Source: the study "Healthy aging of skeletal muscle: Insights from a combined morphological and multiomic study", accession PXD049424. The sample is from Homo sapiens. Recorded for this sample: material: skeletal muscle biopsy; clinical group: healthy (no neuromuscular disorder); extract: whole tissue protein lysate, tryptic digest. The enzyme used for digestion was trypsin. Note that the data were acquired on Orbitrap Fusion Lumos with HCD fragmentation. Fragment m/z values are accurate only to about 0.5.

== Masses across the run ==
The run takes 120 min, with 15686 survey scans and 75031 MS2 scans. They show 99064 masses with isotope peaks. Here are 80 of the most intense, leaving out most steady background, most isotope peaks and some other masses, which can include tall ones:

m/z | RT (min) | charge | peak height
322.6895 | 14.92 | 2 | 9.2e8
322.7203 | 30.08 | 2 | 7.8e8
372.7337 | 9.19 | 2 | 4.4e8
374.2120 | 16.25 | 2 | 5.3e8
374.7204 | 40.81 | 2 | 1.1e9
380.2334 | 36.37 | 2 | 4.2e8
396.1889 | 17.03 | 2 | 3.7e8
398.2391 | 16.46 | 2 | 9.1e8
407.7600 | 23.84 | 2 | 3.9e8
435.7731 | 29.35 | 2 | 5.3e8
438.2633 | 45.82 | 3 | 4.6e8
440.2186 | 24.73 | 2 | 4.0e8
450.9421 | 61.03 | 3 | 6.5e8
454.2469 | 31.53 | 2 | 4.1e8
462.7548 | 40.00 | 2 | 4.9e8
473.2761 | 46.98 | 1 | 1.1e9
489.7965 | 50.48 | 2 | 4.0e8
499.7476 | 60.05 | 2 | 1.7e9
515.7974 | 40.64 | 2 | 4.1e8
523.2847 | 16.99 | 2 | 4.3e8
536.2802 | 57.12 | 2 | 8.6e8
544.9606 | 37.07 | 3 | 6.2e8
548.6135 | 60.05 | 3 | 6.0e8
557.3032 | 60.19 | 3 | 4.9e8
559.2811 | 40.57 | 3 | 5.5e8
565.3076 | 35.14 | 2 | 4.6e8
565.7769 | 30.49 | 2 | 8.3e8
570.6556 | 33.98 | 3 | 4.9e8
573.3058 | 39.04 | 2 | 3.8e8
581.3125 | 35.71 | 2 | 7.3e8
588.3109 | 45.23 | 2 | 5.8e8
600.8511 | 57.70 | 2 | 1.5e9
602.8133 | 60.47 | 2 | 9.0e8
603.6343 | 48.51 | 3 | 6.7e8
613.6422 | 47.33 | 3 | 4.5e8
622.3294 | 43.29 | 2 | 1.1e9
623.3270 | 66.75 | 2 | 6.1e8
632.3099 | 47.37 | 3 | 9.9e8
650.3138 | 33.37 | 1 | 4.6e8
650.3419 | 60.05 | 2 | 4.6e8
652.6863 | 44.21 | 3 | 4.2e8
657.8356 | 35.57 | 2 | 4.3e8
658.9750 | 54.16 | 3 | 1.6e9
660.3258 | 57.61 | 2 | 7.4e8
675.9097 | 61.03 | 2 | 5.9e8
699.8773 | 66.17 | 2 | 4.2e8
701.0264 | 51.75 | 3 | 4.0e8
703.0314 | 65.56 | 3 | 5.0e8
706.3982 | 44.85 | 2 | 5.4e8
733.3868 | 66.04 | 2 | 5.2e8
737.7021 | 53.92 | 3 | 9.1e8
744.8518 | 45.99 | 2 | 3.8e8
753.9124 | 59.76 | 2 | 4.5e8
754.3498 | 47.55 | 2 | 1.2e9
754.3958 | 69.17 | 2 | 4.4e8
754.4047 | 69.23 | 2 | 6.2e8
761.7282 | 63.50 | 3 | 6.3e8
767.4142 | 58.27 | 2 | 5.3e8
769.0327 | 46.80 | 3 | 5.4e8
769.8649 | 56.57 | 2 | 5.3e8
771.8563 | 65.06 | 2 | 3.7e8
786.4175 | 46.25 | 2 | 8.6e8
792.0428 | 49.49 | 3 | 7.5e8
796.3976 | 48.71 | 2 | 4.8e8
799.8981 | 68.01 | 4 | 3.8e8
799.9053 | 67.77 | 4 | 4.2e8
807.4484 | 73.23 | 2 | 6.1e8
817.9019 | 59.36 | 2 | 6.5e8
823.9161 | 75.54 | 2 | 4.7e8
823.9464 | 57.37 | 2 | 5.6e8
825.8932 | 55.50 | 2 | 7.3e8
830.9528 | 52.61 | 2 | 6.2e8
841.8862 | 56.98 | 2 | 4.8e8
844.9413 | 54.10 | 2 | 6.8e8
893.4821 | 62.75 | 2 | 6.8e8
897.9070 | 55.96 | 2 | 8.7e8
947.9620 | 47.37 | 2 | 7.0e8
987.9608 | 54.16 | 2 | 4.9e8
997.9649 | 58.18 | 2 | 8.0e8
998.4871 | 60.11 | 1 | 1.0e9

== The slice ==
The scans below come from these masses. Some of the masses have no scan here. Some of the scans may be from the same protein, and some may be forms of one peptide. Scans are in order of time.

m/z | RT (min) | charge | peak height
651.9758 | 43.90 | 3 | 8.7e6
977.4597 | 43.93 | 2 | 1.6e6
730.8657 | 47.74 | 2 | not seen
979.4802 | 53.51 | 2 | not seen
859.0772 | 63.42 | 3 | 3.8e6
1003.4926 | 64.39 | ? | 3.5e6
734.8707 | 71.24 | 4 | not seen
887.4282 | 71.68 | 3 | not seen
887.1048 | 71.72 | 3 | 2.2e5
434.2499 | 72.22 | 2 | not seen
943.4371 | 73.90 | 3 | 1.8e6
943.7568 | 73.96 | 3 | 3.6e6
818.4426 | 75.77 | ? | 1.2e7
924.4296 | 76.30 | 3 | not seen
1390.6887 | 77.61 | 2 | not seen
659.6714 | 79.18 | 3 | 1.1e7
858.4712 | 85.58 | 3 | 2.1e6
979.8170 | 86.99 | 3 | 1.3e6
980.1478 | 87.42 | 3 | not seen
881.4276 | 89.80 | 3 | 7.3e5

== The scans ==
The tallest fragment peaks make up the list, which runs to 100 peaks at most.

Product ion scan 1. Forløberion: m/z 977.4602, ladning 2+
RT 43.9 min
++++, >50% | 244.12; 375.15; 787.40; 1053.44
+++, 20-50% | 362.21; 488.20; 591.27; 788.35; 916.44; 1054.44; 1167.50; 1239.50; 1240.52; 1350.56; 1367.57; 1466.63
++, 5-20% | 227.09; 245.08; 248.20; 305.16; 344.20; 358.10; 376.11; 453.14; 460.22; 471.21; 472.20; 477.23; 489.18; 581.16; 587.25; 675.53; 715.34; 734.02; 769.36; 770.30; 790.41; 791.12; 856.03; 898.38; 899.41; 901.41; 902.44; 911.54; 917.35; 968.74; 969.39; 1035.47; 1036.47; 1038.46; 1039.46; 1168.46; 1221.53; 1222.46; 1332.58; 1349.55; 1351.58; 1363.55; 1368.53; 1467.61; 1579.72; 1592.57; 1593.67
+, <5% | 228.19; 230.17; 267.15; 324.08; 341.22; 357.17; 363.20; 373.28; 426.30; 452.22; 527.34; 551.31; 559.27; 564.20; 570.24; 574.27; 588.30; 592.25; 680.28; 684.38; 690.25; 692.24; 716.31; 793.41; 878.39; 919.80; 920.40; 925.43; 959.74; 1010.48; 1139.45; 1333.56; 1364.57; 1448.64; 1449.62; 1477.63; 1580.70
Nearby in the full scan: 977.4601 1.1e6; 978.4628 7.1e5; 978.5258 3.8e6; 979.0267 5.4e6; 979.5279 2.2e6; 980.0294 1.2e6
Annotation: 227.09 [b2-NH3] | 230.17 [y2-H2O] | 244.12 [b2] | 248.20 [y2] | 305.16 [y3] | 344.20 [y4-H2O] | 357.17 [b3-H2O] | 358.10 [b3-NH3] | 362.21 [y4] | 363.20 [y4 isotope] | 375.15 [b3] | 376.11 [b3 isotope] | 471.21 [b4-NH3] | 477.23 [y5] | 488.20 [b4] | 489.18 [b4 isotope] | 527.34 [y10++] | 559.27 [a5] | 570.24 [b5-NH3] | 574.27 [y6-NH3] | 587.25 [b5] | 588.30 [b5 isotope] | 591.27 [y6] | 592.25 [y6 isotope] | 675.53 [y12-H2O++] | 684.38 [y12++] | 690.25 [y7] | 715.34 [b6] | 716.31 [b6 isotope] | 734.02 [y13++] | 769.36 [y8-H2O] | 787.40 [y8] | 788.35 [y8 isotope] | 790.41 [y14++] | 856.03 [y15++] | 898.38 [y9-H2O] | 901.41 [b7] | 902.44 [b7 isotope] | 916.44 [y9] | 917.35 [y9 isotope] | 968.74 [prec-H2O++] | 1010.48 [a8] | 1035.47 [y10-H2O] | 1036.47 [y10-NH3] | 1038.46 [b8] | 1039.46 [b8 isotope] | 1053.44 [y10] | 1054.44 [y10 isotope] | 1167.50 [b9] | 1168.46 [b9 isotope] | 1221.53 [y11-H2O] | 1222.46 [y11-NH3] | 1239.50 [y11] | 1240.52 [y11 isotope] | 1349.55 [y12-H2O] | 1350.56 [y12-NH3] | 1351.58 [y12-NH3 isotope] | 1363.55 [b11] | 1364.57 [b11 isotope] | 1367.57 [y12] | 1368.53 [y12 isotope] | 1448.64 [y13-H2O] | 1466.63 [y13] | 1467.61 [y13 isotope] | 1477.63 [b12] | 1579.72 [y14] | 1580.70 [y14 isotope] | 1592.57 [b13] | 1593.67 [b13 isotope]
Match: DQMLVQWHEPVNDGGTK (0.99)
Protein: Titin (TTN, Q8WZ42)

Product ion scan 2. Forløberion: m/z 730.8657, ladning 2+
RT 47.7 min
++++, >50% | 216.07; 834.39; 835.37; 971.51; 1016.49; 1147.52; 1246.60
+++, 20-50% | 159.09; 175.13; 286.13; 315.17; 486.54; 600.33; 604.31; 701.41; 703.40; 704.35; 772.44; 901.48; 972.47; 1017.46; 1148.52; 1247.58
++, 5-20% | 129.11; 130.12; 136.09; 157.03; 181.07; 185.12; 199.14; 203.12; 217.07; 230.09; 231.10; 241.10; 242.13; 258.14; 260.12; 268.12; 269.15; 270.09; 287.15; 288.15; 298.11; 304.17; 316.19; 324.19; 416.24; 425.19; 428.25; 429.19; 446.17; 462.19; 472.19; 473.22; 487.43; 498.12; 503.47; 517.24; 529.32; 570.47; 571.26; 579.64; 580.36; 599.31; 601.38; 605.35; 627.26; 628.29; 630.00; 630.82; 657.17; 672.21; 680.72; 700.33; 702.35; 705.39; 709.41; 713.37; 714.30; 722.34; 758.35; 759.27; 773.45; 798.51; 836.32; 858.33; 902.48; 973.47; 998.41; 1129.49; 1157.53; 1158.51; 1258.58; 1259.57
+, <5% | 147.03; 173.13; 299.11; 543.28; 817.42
Annotation: 157.03 [y1-H2O] | 159.09 [imm. W] | 175.13 [y1 or a2] | 185.12 [b2-H2O] | 203.12 [b2] | 286.13 [b3-H2O] | 304.17 [b3] | 428.25 [y4-H2O] | 446.17 [y4] | 462.19 [a4] | 472.19 [b4-H2O] | 486.54 [y9++] | 517.24 [y5] | 599.31 [a5] | 604.31 [y6] | 605.35 [y6 isotope] | 627.26 [b5] | 628.29 [b5 isotope] | 630.00 [y11++] | 703.40 [y7] | 704.35 [y7 isotope] | 758.35 [b6] | 817.42 [y8-NH3] | 834.39 [y8] | 971.51 [y9] | 972.47 [y9 isotope] | 1157.53 [y10]
Match: TTTWHMVSATVAR (0.99)
Protein: Titin (TTN, Q8WZ42)

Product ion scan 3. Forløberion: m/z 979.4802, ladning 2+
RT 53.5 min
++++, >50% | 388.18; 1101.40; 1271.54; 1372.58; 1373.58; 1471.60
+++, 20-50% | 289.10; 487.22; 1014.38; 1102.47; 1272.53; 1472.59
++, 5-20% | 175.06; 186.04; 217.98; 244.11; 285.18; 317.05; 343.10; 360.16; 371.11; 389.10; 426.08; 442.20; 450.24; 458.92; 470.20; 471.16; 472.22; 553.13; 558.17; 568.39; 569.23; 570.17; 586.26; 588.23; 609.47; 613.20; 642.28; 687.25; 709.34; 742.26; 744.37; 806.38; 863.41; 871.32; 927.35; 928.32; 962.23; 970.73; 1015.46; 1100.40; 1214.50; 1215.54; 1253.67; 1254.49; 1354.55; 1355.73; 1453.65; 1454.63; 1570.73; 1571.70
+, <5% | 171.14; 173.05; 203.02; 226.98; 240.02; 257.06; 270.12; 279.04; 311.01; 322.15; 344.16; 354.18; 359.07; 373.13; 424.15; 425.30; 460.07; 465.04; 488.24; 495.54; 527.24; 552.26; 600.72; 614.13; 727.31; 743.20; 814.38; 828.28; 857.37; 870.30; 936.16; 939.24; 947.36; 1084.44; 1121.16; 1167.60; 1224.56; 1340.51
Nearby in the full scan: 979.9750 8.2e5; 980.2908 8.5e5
Annotation: 203.02 [b2] | 289.10 [a3] | 317.05 [b3] | 322.15 [y2] | 360.16 [a4] | 371.11 [b4-NH3] | 388.18 [b4] | 389.10 [b4 isotope] | 450.24 [y3] | 470.20 [b5-NH3] | 471.16 [b5-NH3 isotope] | 487.22 [b5] | 488.24 [b5 isotope] | 558.17 [a6] | 569.23 [b6-NH3] | 586.26 [b6] | 613.20 [y4] | 614.13 [y4 isotope] | 687.25 [b7] | 727.31 [b8-NH3] | 742.26 [y5] | 744.37 [b8] | 857.37 [b9] | 870.30 [y6] | 927.35 [y7] | 928.32 [y7 isotope] | 1014.38 [y8] | 1015.46 [y8 isotope] | 1084.44 [y9-NH3] | 1101.40 [y9] | 1102.47 [y9 isotope] | 1214.50 [y10] | 1215.54 [y10 isotope] | 1271.54 [y11] | 1272.53 [y11 isotope] | 1354.55 [y12-H2O] | 1372.58 [y12] | 1373.58 [y12 isotope] | 1453.65 [y13-H2O] | 1454.63 [y13-NH3] | 1471.60 [y13] | 1472.59 [y13 isotope] | 1570.73 [y14] | 1571.70 [y14 isotope]
Match: VCNAVVTGLSSGQEYQFR (0.99)
Protein: Titin (TTN, Q8WZ42)

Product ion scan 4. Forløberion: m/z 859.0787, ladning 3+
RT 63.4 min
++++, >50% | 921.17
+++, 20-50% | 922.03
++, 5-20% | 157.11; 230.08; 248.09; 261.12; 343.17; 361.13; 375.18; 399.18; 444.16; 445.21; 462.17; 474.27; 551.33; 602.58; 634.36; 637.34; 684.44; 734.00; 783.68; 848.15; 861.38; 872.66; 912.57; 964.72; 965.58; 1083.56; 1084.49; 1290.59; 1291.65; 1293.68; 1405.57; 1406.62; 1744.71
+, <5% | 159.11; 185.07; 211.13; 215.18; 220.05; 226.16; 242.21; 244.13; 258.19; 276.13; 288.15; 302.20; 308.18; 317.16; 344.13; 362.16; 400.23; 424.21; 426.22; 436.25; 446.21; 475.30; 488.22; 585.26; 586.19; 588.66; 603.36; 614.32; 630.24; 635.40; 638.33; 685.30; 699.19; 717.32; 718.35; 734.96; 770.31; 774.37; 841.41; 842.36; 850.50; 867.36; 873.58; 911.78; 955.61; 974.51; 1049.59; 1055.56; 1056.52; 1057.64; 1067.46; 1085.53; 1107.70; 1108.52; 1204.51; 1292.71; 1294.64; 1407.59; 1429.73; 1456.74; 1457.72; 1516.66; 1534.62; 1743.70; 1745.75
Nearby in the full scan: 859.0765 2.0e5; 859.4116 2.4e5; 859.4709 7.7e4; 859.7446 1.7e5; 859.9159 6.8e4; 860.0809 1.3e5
Annotation: 159.11 [imm. W] | 220.05 [a2] | 230.08 [b2-H2O] | 248.09 [b2] | 258.19 [y2-H2O] | 276.13 [y2] | 343.17 [b3-H2O] | 361.13 [b3] | 362.16 [b3 isotope] | 375.18 [y3] | 444.16 [b4-H2O] | 462.17 [b4] | 474.27 [y4] | 475.30 [y4 isotope] | 630.24 [b5-H2O] | 637.34 [y5] | 638.33 [y5 isotope] | 717.32 [b6-H2O] | 718.35 [b6-H2O isotope] | 774.37 [y6] | 861.38 [y7] | 872.66 [y16++] | 921.17 [y17++] | 964.72 [y18++] | 974.51 [y8] | 1290.59 [y12] | 1291.65 [y12 isotope] | 1405.57 [y13] | 1406.62 [y13 isotope]
Match: C[Carbamidomethyl]SLTWSPPLQDGGSDISHYVVEK (0.99)
Protein: Titin (TTN, Q8WZ42)

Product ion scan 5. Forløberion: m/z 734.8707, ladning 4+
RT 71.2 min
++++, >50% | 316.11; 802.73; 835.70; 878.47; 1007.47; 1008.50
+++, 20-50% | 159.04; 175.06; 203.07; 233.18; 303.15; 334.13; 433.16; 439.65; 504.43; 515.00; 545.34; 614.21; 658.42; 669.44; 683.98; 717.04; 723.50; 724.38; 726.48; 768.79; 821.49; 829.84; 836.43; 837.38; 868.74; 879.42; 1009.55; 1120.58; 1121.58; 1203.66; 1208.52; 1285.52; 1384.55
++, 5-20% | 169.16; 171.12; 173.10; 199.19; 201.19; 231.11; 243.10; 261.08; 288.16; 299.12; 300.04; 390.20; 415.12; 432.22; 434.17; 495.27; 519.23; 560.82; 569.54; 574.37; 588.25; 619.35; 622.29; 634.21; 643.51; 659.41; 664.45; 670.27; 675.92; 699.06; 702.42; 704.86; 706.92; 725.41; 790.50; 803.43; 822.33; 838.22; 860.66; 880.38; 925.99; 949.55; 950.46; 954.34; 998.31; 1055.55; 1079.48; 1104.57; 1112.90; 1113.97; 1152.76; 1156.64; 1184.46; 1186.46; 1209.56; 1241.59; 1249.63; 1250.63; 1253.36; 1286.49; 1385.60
Annotation: 159.04 [imm. W] | 175.06 [y1] | 203.07 [b2] | 303.15 [y2] | 316.11 [b3-H2O] | 334.13 [b3] | 415.12 [b4-H2O or y3-NH3] | 432.22 [y3] | 433.16 [b4] | 434.17 [b4 isotope] | 504.43 [y8++] | 545.34 [y4] | 560.82 [y9++] | 658.42 [y5] | 659.41 [y5 isotope] | 790.50 [y14++] | 802.73 [y21+++] | 803.43 [y6-H2O] | 821.49 [y6] | 835.70 [y22+++] | 868.74 [y23+++] | 878.47 [y7] | 879.42 [y7 isotope] | 1007.47 [y8] | 1008.50 [y8 isotope] | 1120.58 [y9] | 1121.58 [y9 isotope] | 1152.76 [y20++] | 1249.63 [y10] | 1250.63 [y10 isotope] | 1253.36 [b23++]
Match: DSMVVTWARPVDDGGTEIEGYILEKR (0.99)
Protein: Titin (TTN, Q8WZ42)

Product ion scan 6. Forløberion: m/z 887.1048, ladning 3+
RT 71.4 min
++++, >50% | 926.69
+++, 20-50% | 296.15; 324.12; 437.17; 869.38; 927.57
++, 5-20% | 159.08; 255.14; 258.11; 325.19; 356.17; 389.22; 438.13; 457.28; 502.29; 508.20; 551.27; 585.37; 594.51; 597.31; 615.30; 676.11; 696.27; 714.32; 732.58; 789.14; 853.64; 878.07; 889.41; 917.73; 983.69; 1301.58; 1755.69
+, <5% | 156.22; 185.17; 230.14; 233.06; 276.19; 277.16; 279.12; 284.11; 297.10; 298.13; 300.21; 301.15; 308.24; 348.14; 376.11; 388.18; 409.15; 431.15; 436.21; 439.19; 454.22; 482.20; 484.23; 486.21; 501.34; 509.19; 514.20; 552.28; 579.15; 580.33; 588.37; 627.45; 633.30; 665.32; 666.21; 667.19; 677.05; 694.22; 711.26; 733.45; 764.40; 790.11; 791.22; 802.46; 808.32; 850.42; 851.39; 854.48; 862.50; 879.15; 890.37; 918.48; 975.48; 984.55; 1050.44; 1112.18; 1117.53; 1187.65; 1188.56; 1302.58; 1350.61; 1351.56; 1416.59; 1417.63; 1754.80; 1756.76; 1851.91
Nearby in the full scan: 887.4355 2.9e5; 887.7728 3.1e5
Annotation: 159.08 [imm. W] | 258.11 [y2-H2O] | 276.19 [y2] | 296.15 [a2] | 324.12 [b2] | 389.22 [y3] | 409.15 [a3] | 437.17 [b3] | 438.13 [b3 isotope] | 502.29 [y4] | 508.20 [b4] | 509.19 [b4 isotope] | 665.32 [y5] | 694.22 [b5] | 802.46 [y6] | 808.32 [b6] | 869.38 [y16-NH3++ or y16-H2O++] | 878.07 [y16++] | 889.41 [y7] | 890.37 [y7 isotope] | 917.73 [y17-H2O++] | 926.69 [y17++] | 983.69 [y18++] | 1112.18 [y20++] | 1187.65 [y10] | 1188.56 [y10 isotope] | 1301.58 [y12] | 1302.58 [y12 isotope] | 1754.80 [y16] | 1851.91 [y17]
Match: C[Carbamidomethyl]YLAWNPPLQDGGANISHYIIEK (0.99)
Protein: Titin (TTN, Q8WZ42)

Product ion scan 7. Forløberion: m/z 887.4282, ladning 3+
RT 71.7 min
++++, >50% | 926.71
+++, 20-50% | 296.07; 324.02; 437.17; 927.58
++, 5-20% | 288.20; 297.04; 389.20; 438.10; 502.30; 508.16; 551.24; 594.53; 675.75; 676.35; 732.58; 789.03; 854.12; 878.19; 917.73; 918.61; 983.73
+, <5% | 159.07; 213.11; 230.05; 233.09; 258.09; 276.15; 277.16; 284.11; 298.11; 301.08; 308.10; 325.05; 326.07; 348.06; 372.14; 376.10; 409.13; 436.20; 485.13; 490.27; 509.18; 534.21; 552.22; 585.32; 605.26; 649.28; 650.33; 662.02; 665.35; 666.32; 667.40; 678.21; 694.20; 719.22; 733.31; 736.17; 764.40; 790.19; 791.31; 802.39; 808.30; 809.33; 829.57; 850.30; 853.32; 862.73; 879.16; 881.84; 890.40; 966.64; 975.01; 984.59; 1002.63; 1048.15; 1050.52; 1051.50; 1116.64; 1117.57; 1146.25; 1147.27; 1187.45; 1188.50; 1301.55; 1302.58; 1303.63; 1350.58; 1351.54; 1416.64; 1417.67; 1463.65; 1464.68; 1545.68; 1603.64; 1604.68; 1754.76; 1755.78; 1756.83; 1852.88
Annotation: 159.07 [imm. W] | 258.09 [y2-H2O] | 276.15 [y2] | 296.07 [a2] | 324.02 [b2] | 372.14 [y3-NH3] | 389.20 [y3] | 409.13 [a3] | 437.17 [b3] | 438.10 [b3 isotope] | 502.30 [y4] | 508.16 [b4] | 509.18 [b4 isotope] | 665.35 [y5] | 676.35 [b5-H2O] | 694.20 [b5] | 802.39 [y6] | 808.30 [b6] | 809.33 [b6 isotope] | 878.19 [y16++ or b16-NH3++] | 926.71 [y17++] | 1545.68 [y14] | 1754.76 [b16-NH3] | 1755.78 [y16] | 1756.83 [y16 isotope] | 1852.88 [y17]
Match: C[Carbamidomethyl]YLAWNPPLQDGGAN[Deamidated]ISHYIIEK (0.50); or C[Carbamidomethyl]YLAWNPPLQ[Deamidated]DGGANISHYIIEK (0.40)
Protein: Titin (TTN, Q8WZ42)

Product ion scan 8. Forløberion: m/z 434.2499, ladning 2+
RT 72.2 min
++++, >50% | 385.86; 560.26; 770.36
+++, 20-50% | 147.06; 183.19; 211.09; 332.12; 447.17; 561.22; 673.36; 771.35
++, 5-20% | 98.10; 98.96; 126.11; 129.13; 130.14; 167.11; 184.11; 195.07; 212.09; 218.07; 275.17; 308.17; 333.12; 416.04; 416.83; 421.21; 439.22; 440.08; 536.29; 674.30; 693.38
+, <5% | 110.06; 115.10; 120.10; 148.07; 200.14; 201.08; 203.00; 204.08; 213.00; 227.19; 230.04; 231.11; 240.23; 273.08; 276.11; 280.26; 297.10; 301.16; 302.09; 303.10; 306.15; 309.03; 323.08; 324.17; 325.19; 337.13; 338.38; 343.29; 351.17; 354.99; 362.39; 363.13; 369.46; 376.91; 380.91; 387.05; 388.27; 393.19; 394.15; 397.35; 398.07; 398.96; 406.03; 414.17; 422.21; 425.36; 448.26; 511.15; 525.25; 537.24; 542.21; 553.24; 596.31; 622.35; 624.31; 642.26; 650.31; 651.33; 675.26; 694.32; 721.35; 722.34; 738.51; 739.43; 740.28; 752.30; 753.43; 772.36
Annotation: 129.13 [y1-H2O] | 147.06 [y1] | 167.11 [a2] | 195.07 [b2] | 200.14 [y2-H2O] | 218.07 [y2] | 275.17 [y3] | 308.17 [b3] | 332.12 [y4] | 385.86 [y8++] | 421.21 [b4] | 422.21 [b4 isotope] | 447.17 [y5] | 448.26 [y5 isotope] | 536.29 [b5] | 537.24 [b5 isotope] | 542.21 [y6-H2O] | 560.26 [y6] | 561.22 [y6 isotope] | 650.31 [b7] | 651.33 [b7 isotope] | 673.36 [y7] | 674.30 [y7 isotope] | 693.38 [a8] | 721.35 [b8] | 722.34 [b8 isotope] | 770.36 [y8] | 771.35 [y8 isotope]
Match: PPLIDGGAK (0.50); or PPIIDGGAK (0.50)
Protein: Titin (TTN, Q8WZ42)

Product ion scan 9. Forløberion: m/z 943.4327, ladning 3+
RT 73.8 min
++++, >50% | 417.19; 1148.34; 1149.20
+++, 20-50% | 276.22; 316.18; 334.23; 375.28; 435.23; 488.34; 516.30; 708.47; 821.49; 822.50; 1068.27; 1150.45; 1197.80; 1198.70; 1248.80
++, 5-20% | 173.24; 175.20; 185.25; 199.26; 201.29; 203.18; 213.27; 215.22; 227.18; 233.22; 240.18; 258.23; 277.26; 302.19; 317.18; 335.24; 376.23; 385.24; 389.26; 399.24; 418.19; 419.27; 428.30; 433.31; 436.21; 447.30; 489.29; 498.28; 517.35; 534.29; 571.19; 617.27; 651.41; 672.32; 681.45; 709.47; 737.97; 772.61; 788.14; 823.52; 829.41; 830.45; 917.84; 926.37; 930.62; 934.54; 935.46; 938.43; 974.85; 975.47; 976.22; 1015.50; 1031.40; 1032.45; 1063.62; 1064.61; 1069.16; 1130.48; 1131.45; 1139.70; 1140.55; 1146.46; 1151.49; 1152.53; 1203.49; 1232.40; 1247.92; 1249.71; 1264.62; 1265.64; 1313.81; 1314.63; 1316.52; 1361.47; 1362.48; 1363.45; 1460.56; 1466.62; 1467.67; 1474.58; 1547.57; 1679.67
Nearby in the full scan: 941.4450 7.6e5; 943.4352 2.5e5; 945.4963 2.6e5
Annotation: 175.20 [a2] | 203.18 [b2] | 258.23 [y2-H2O] | 276.22 [y2] | 316.18 [b3-H2O] | 334.23 [b3] | 375.28 [y3] | 376.23 [y3 isotope] | 417.19 [b4-H2O] | 418.19 [b4-H2O isotope] | 435.23 [b4] | 436.21 [b4 isotope] | 488.34 [y4] | 489.29 [y4 isotope] | 516.30 [b5-H2O] | 517.35 [b5-H2O isotope] | 534.29 [b5] | 651.41 [y5] | 708.47 [y6] | 709.47 [y6 isotope] | 821.49 [y7] | 822.50 [y7 isotope] | 917.84 [y17++] | 934.54 [y8] | 935.46 [y8 isotope] | 975.47 [y18++] | 1063.62 [y9] | 1064.61 [y9 isotope] | 1068.27 [y19++] | 1148.34 [y20++] | 1197.80 [y21++] | 1264.62 [y12] | 1265.64 [y12 isotope] | 1313.81 [y23++] | 1362.48 [b11] | 1363.45 [b11 isotope]
Match: DSMTVC[Carbamidomethyl]WNRPDSDGGSEIIGYIVEK (0.99)
Protein: Titin (TTN, Q8WZ42)

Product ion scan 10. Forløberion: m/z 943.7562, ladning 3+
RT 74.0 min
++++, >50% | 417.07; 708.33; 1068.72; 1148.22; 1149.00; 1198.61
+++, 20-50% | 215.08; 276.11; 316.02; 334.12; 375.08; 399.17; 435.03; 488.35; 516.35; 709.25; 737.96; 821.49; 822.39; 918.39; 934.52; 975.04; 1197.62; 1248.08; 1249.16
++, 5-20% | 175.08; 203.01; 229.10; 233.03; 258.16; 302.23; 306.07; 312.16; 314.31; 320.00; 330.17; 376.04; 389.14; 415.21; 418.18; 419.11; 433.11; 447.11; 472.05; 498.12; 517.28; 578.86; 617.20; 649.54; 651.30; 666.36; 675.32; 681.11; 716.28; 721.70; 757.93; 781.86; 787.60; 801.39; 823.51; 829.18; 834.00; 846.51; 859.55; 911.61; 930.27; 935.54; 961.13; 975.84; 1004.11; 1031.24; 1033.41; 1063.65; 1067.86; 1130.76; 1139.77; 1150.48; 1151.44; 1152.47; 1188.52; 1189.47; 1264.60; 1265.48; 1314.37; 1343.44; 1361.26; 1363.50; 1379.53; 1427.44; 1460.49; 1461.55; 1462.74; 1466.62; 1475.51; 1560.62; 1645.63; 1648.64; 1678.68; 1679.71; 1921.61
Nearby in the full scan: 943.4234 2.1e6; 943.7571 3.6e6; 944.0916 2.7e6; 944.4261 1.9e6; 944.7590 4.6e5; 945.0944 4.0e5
Against scan 9, the neutral mass is about 0.97 Da heavier. Recurring here: scan 9's y6, y7, y8, y9, y12, y19++, y20++ and y21++.
Annotation: 175.08 [a2] | 203.01 [b2] | 258.16 [y2-H2O] | 276.11 [y2] | 306.07 [a3] | 316.02 [b3-H2O] | 334.12 [b3] | 375.08 [y3] | 376.04 [y3 isotope] | 417.07 [b4-H2O] | 418.18 [b4-H2O isotope] | 435.03 [b4] | 488.35 [y4] | 651.30 [y5] | 666.36 [a6] | 708.33 [y6] | 709.25 [y6 isotope] | 821.49 [y7] | 822.39 [y7 isotope] | 918.39 [y17++] | 934.52 [y8] | 935.54 [y8 isotope] | 1063.65 [y9] | 1068.72 [y19++] | 1148.22 [y20++] | 1150.48 [y10] | 1151.44 [b9] | 1152.47 [b9 isotope] | 1197.62 [y21++] | 1264.60 [y12] | 1265.48 [y12 isotope] | 1314.37 [y23++] | 1363.50 [b11] | 1379.53 [y13] | 1466.62 [y14] | 1678.68 [y16]
Match: DSMTVC[Carbamidomethyl]WN[Deamidated]RPDSDGGSEIIGYIVEK (0.60); or DSMTVC[Carbamidomethyl]WNRPDSDGGSEIIGYIVEK as its M+1 isotope (0.20)
Protein: Titin (TTN, Q8WZ42), if the peptide is right

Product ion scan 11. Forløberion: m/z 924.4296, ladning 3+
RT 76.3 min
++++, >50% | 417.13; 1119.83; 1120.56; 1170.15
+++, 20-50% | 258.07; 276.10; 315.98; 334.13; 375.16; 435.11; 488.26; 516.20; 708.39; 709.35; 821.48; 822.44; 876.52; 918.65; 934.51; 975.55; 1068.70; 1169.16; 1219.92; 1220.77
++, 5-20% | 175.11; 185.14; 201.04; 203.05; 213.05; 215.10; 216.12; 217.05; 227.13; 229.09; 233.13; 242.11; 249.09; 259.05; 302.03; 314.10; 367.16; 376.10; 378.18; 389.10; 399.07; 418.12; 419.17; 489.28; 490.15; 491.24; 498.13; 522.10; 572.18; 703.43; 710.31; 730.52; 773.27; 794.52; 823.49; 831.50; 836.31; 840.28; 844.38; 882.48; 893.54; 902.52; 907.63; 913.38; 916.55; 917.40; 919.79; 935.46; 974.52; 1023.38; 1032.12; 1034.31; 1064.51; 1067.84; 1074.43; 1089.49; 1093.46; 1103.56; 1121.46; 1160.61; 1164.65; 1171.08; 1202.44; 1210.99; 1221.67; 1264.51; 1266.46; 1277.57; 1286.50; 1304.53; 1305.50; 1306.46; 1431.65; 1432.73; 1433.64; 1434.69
Relative to scan 9, this peptide measures about 57.01 Da lighter. Shared peaks include scan 9's b3, b4, y2, y3, y4, y6, y7 and y8. Moved by the same mass, divided by the ion's charge: that scan's b11 to 1305.50, y20++ to 1119.83, y21++ to 1169.16.
Annotation: 203.05 [b2] | 258.07 [y2-H2O] | 276.10 [y2] | 334.13 [b3] | 375.16 [y3] | 417.13 [b4-H2O] | 418.12 [b4-H2O isotope] | 435.11 [b4] | 488.26 [y4] | 516.20 [b5-H2O] | 708.39 [y6] | 821.48 [y7] | 916.55 [y8-H2O] | 917.40 [y8-H2O isotope] | 934.51 [y8] | 935.46 [y8 isotope] | 1093.46 [b9] | 1119.83 [y20++] | 1169.16 [y21++] | 1219.92 [y22++] | 1305.50 [b11] | 1306.46 [b11 isotope]
Match: DSMTVCWNRPDSDGGSEIIGYIVEK (0.99)
Protein: Titin (TTN, Q8WZ42)

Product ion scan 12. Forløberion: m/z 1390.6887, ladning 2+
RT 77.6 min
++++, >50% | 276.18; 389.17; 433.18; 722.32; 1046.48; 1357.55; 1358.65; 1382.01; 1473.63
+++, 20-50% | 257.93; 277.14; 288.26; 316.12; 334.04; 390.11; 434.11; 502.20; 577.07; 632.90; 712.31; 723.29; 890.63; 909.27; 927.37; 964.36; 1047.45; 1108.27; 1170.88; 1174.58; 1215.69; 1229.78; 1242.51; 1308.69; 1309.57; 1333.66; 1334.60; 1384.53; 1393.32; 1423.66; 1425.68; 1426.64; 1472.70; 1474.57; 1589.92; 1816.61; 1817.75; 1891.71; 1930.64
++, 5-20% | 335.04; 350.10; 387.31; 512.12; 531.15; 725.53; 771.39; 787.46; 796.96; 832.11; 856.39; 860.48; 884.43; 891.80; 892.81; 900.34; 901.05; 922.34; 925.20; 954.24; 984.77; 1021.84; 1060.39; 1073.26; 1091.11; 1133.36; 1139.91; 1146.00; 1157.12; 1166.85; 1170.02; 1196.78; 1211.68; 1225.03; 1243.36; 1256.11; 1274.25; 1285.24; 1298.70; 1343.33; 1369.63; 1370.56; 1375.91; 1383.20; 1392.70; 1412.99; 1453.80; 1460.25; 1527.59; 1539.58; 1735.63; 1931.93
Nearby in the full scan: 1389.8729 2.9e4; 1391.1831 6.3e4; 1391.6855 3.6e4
Against scan 5, this peptide measures about 156.09 Da lighter. Recurring here: that scan's b3 and b4. Shifted by that mass: scan 5's y3 to 276.18 (y2 here), y4 to 389.17 (y3 here), y5 to 502.20 (y4 here), y7 to 722.32 (y6 here), y9 to 964.36 (y8 here).
Annotation: 276.18 [y2] | 316.12 [b3-H2O] | 334.04 [b3] | 389.17 [y3] | 390.11 [y3 isotope] | 433.18 [b4] | 502.20 [y4] | 712.31 [y13++] | 722.32 [y6] | 723.29 [y6 isotope] | 890.63 [b8] | 891.80 [b8 isotope] | 964.36 [y8] | 1046.48 [b9] | 1047.45 [b9 isotope] | 1174.58 [y21++] | 1242.51 [b11] | 1243.36 [b11 isotope] | 1308.69 [y12] | 1309.57 [y12 isotope] | 1333.66 [y24++] | 1357.55 [b12] | 1358.65 [b12 isotope] | 1382.01 [prec-H2O++] | 1423.66 [y13] | 1472.70 [b13] | 1816.61 [b17]
Match: DSMVVTWARPVDDGGTEIEGYILEK (0.90)
Protein: Titin (TTN, Q8WZ42)

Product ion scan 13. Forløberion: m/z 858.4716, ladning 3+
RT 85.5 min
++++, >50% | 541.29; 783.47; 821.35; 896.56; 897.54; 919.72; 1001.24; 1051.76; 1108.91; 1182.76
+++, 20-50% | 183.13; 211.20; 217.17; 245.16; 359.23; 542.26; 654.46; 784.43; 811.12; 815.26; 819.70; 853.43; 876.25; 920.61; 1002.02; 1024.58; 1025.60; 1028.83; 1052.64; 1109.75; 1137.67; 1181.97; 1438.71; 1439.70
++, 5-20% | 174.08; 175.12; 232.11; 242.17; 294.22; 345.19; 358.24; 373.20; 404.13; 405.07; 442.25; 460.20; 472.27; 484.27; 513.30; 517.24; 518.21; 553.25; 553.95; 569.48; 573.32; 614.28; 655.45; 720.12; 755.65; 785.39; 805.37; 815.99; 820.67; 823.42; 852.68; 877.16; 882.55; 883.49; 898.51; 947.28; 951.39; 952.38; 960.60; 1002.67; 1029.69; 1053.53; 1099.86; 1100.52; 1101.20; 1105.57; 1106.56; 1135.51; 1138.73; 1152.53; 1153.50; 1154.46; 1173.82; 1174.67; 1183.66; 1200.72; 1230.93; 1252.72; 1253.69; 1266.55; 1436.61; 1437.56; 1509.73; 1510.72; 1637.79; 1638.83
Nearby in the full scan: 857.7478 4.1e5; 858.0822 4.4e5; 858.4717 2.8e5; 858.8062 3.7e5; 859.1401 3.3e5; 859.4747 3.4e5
Annotation: 175.12 [y1] | 183.13 [a2] | 211.20 [b2] | 232.11 [y2] | 345.19 [y3] | 358.24 [b3] | 472.27 [b4] | 541.29 [y5] | 542.26 [y5 isotope] | 569.48 [y10++] | 573.32 [b5] | 654.46 [y6] | 655.45 [y6 isotope] | 720.12 [y13++] | 755.65 [y14++] | 783.47 [y7] | 784.43 [y7 isotope] | 805.37 [b7-H2O] | 819.70 [y15++] | 823.42 [b7] | 852.68 [prec-H2O+++] | 876.25 [y16++] | 896.56 [y8] | 897.54 [y8 isotope] | 919.72 [y17++] | 960.60 [b17++] | 1001.24 [y18++] | 1024.58 [y9] | 1025.60 [y9 isotope] | 1051.76 [y19++] | 1108.91 [y20++] | 1135.51 [b10] | 1137.67 [y10] | 1138.73 [y10 isotope] | 1230.93 [y22++] | 1252.72 [y11] | 1253.69 [y11 isotope] | 1436.61 [b13] | 1437.56 [b13 isotope]
Match: LPFNTYSIQAGEDLKIEIPVIGR (0.99)
Protein: Titin (TTN, Q8WZ42)

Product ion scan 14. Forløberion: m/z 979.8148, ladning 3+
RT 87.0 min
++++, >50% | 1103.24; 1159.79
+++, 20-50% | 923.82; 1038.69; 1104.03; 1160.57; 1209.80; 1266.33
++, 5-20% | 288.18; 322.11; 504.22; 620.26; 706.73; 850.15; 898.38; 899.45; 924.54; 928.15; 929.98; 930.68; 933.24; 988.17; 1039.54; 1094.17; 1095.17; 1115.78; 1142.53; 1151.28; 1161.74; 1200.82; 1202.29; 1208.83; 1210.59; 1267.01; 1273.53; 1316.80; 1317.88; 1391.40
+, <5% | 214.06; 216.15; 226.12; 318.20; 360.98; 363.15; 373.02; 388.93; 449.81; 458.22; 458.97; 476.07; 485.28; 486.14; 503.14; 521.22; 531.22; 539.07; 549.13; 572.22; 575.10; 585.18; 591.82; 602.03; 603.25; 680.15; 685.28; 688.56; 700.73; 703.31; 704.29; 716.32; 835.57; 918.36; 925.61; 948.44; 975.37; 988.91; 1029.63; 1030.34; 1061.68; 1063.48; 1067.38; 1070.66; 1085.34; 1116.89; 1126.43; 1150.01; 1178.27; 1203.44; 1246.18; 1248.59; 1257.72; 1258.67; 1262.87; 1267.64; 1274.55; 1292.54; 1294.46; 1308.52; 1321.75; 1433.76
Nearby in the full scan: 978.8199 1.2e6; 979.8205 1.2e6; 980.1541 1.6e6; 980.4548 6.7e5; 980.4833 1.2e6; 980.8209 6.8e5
Annotation: 288.18 [b3-H2O] | 322.11 [y2] | 504.22 [b5-NH3] | 521.22 [b5] | 620.26 [b6] | 898.38 [y6] | 899.45 [y6 isotope] | 923.82 [y15++] | 988.17 [y16++] | 1038.69 [y17++] | 1094.17 [y18-H2O++] | 1103.24 [y18++] | 1142.53 [y8] | 1159.79 [y19++] | 1208.83 [y20++] | 1266.33 [y21++] | 1316.80 [y22++] | 1433.76 [y24++]
Match: ASFTNVLETEFTVSGLVEDQRYEFR (0.99)
Protein: Titin (TTN, Q8WZ42)

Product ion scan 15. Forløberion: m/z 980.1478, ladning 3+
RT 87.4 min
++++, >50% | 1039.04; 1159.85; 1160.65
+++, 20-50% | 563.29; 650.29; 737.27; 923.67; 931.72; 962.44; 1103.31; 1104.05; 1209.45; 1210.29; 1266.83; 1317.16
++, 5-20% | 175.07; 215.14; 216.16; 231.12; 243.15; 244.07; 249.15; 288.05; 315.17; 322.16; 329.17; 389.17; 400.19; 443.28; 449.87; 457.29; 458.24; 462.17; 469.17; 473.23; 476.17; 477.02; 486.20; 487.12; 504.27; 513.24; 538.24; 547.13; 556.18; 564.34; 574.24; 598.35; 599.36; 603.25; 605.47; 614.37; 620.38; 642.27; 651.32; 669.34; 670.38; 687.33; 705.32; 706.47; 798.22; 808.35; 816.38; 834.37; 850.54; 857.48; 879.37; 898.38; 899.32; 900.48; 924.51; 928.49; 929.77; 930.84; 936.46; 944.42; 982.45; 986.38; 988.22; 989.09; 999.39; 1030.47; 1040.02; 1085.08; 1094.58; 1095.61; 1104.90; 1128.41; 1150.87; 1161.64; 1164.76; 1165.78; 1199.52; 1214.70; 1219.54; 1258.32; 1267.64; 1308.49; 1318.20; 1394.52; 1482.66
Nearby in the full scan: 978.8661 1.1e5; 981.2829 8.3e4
Compared with scan 14, the neutral mass is about 1.00 Da heavier. Recurring here: that scan's b6, y2, y17++, y18++, y19++, y21++ and y22++.
Annotation: 175.07 [y1] | 288.05 [b3-H2O] | 322.16 [y2] | 389.17 [b4-H2O] | 504.27 [b5-NH3] | 603.25 [b6-NH3] | 614.37 [y4] | 620.38 [b6] | 705.32 [a7] | 834.37 [a8] | 850.54 [y14++] | 898.38 [b17++] | 1039.04 [y17++] | 1085.08 [b20++] | 1094.58 [y18-H2O++] | 1103.31 [y18++] | 1159.85 [y19++] | 1209.45 [y20++] | 1266.83 [y21++] | 1317.16 [y22++]
Match: ASFTNVLETEFTVSGLVEDQ[Deamidated]RYEFR (0.60)
Protein: Titin (TTN, Q8WZ42), if the peptide is right

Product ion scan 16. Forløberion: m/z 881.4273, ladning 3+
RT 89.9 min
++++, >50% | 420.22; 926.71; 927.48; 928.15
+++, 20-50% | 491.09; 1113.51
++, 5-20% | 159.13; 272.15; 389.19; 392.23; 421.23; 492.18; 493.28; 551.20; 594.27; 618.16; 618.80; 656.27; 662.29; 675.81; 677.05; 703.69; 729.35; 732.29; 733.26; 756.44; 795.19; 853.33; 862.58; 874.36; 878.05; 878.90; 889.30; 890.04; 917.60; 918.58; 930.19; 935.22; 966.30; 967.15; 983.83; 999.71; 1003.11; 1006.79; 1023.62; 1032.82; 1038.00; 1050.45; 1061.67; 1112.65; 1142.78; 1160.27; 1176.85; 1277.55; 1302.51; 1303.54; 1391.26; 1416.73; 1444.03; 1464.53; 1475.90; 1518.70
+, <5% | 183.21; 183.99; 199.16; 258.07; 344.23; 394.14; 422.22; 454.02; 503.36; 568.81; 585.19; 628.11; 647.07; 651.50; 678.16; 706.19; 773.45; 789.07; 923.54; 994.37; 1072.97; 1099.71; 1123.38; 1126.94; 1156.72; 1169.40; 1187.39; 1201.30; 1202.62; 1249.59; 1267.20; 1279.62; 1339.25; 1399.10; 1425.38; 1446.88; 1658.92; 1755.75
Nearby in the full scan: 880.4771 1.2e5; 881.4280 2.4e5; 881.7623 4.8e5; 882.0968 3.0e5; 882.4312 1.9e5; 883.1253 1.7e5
Against scan 6, this peptide measures about 17.03 Da lighter. The peaks in common include that scan's y3, y7, y16++, y17++ and y18++. Moved by the same mass: that scan's b3 to 420.22, b4 to 491.09.
Annotation: 159.13 [imm. W] | 258.07 [y2-H2O] | 389.19 [y3] | 420.22 [b3] | 421.23 [b3 isotope] | 491.09 [b4] | 492.18 [b4 isotope] | 594.27 [y10++] | 618.16 [y17+++] | 651.50 [y12++] | 878.05 [y16++] | 889.30 [y7] | 917.60 [y17-H2O++] | 926.71 [y17++] | 983.83 [y18++] | 1416.73 [y13]
Match: C[Pyro-carbamidomethyl]YLAWNPPLQDGGANISHYIIEK (0.70)
Protein: Titin (TTN, Q8WZ42), if the peptide is right

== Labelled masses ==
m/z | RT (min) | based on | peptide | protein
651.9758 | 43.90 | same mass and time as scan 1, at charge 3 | DQMLVQWHEPVNDGGTK | TTN
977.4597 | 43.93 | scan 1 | DQMLVQWHEPVNDGGTK | TTN
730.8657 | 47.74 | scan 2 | TTTWHMVSATVAR | TTN
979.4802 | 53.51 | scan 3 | VCNAVVTGLSSGQEYQFR | TTN
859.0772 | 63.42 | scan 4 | C[Carbamidomethyl]SLTWSPPLQDGGSDISHYVVEK | TTN
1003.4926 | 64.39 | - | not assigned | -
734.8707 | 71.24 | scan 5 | DSMVVTWARPVDDGGTEIEGYILEKR | TTN
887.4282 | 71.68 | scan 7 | C[Carbamidomethyl]YLAWNPPLQDGGAN[Deamidated]ISHYIIEK (site uncertain) | TTN
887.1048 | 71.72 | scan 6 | C[Carbamidomethyl]YLAWNPPLQDGGANISHYIIEK | TTN
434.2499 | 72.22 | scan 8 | PPLIDGGAK (I or L uncertain) | TTN
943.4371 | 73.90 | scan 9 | DSMTVC[Carbamidomethyl]WNRPDSDGGSEIIGYIVEK | TTN
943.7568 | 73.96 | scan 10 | DSMTVC[Carbamidomethyl]WN[Deamidated]RPDSDGGSEIIGYIVEK (uncertain) | TTN, if the peptide is right
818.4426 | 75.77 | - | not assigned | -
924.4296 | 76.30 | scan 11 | DSMTVCWNRPDSDGGSEIIGYIVEK | TTN
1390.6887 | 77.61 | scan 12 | DSMVVTWARPVDDGGTEIEGYILEK | TTN
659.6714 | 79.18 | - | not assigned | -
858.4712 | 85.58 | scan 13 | LPFNTYSIQAGEDLKIEIPVIGR | TTN
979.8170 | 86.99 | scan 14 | ASFTNVLETEFTVSGLVEDQRYEFR | TTN
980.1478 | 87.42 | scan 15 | ASFTNVLETEFTVSGLVEDQ[Deamidated]RYEFR (uncertain) | TTN, if the peptide is right
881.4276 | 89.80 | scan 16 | C[Pyro-carbamidomethyl]YLAWNPPLQDGGANISHYIIEK (uncertain) | TTN, if the peptide is right

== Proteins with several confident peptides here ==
- Scans 1, 2, 3, 4, 5, 6, 7, 8, 9, 11, 12, 13 and 14: 11 peptides of Titin (TTN, Q8WZ42). These scans cover residues 24663-24685, 24760-24784, 25065-25073, 25194-25211, 25243-25265, 25376-25388, 25446-25462, 25579-25603, 25746-25768 and 25843-25868 of its 34350 residues. Scans 10, 15 and 16 may belong here too.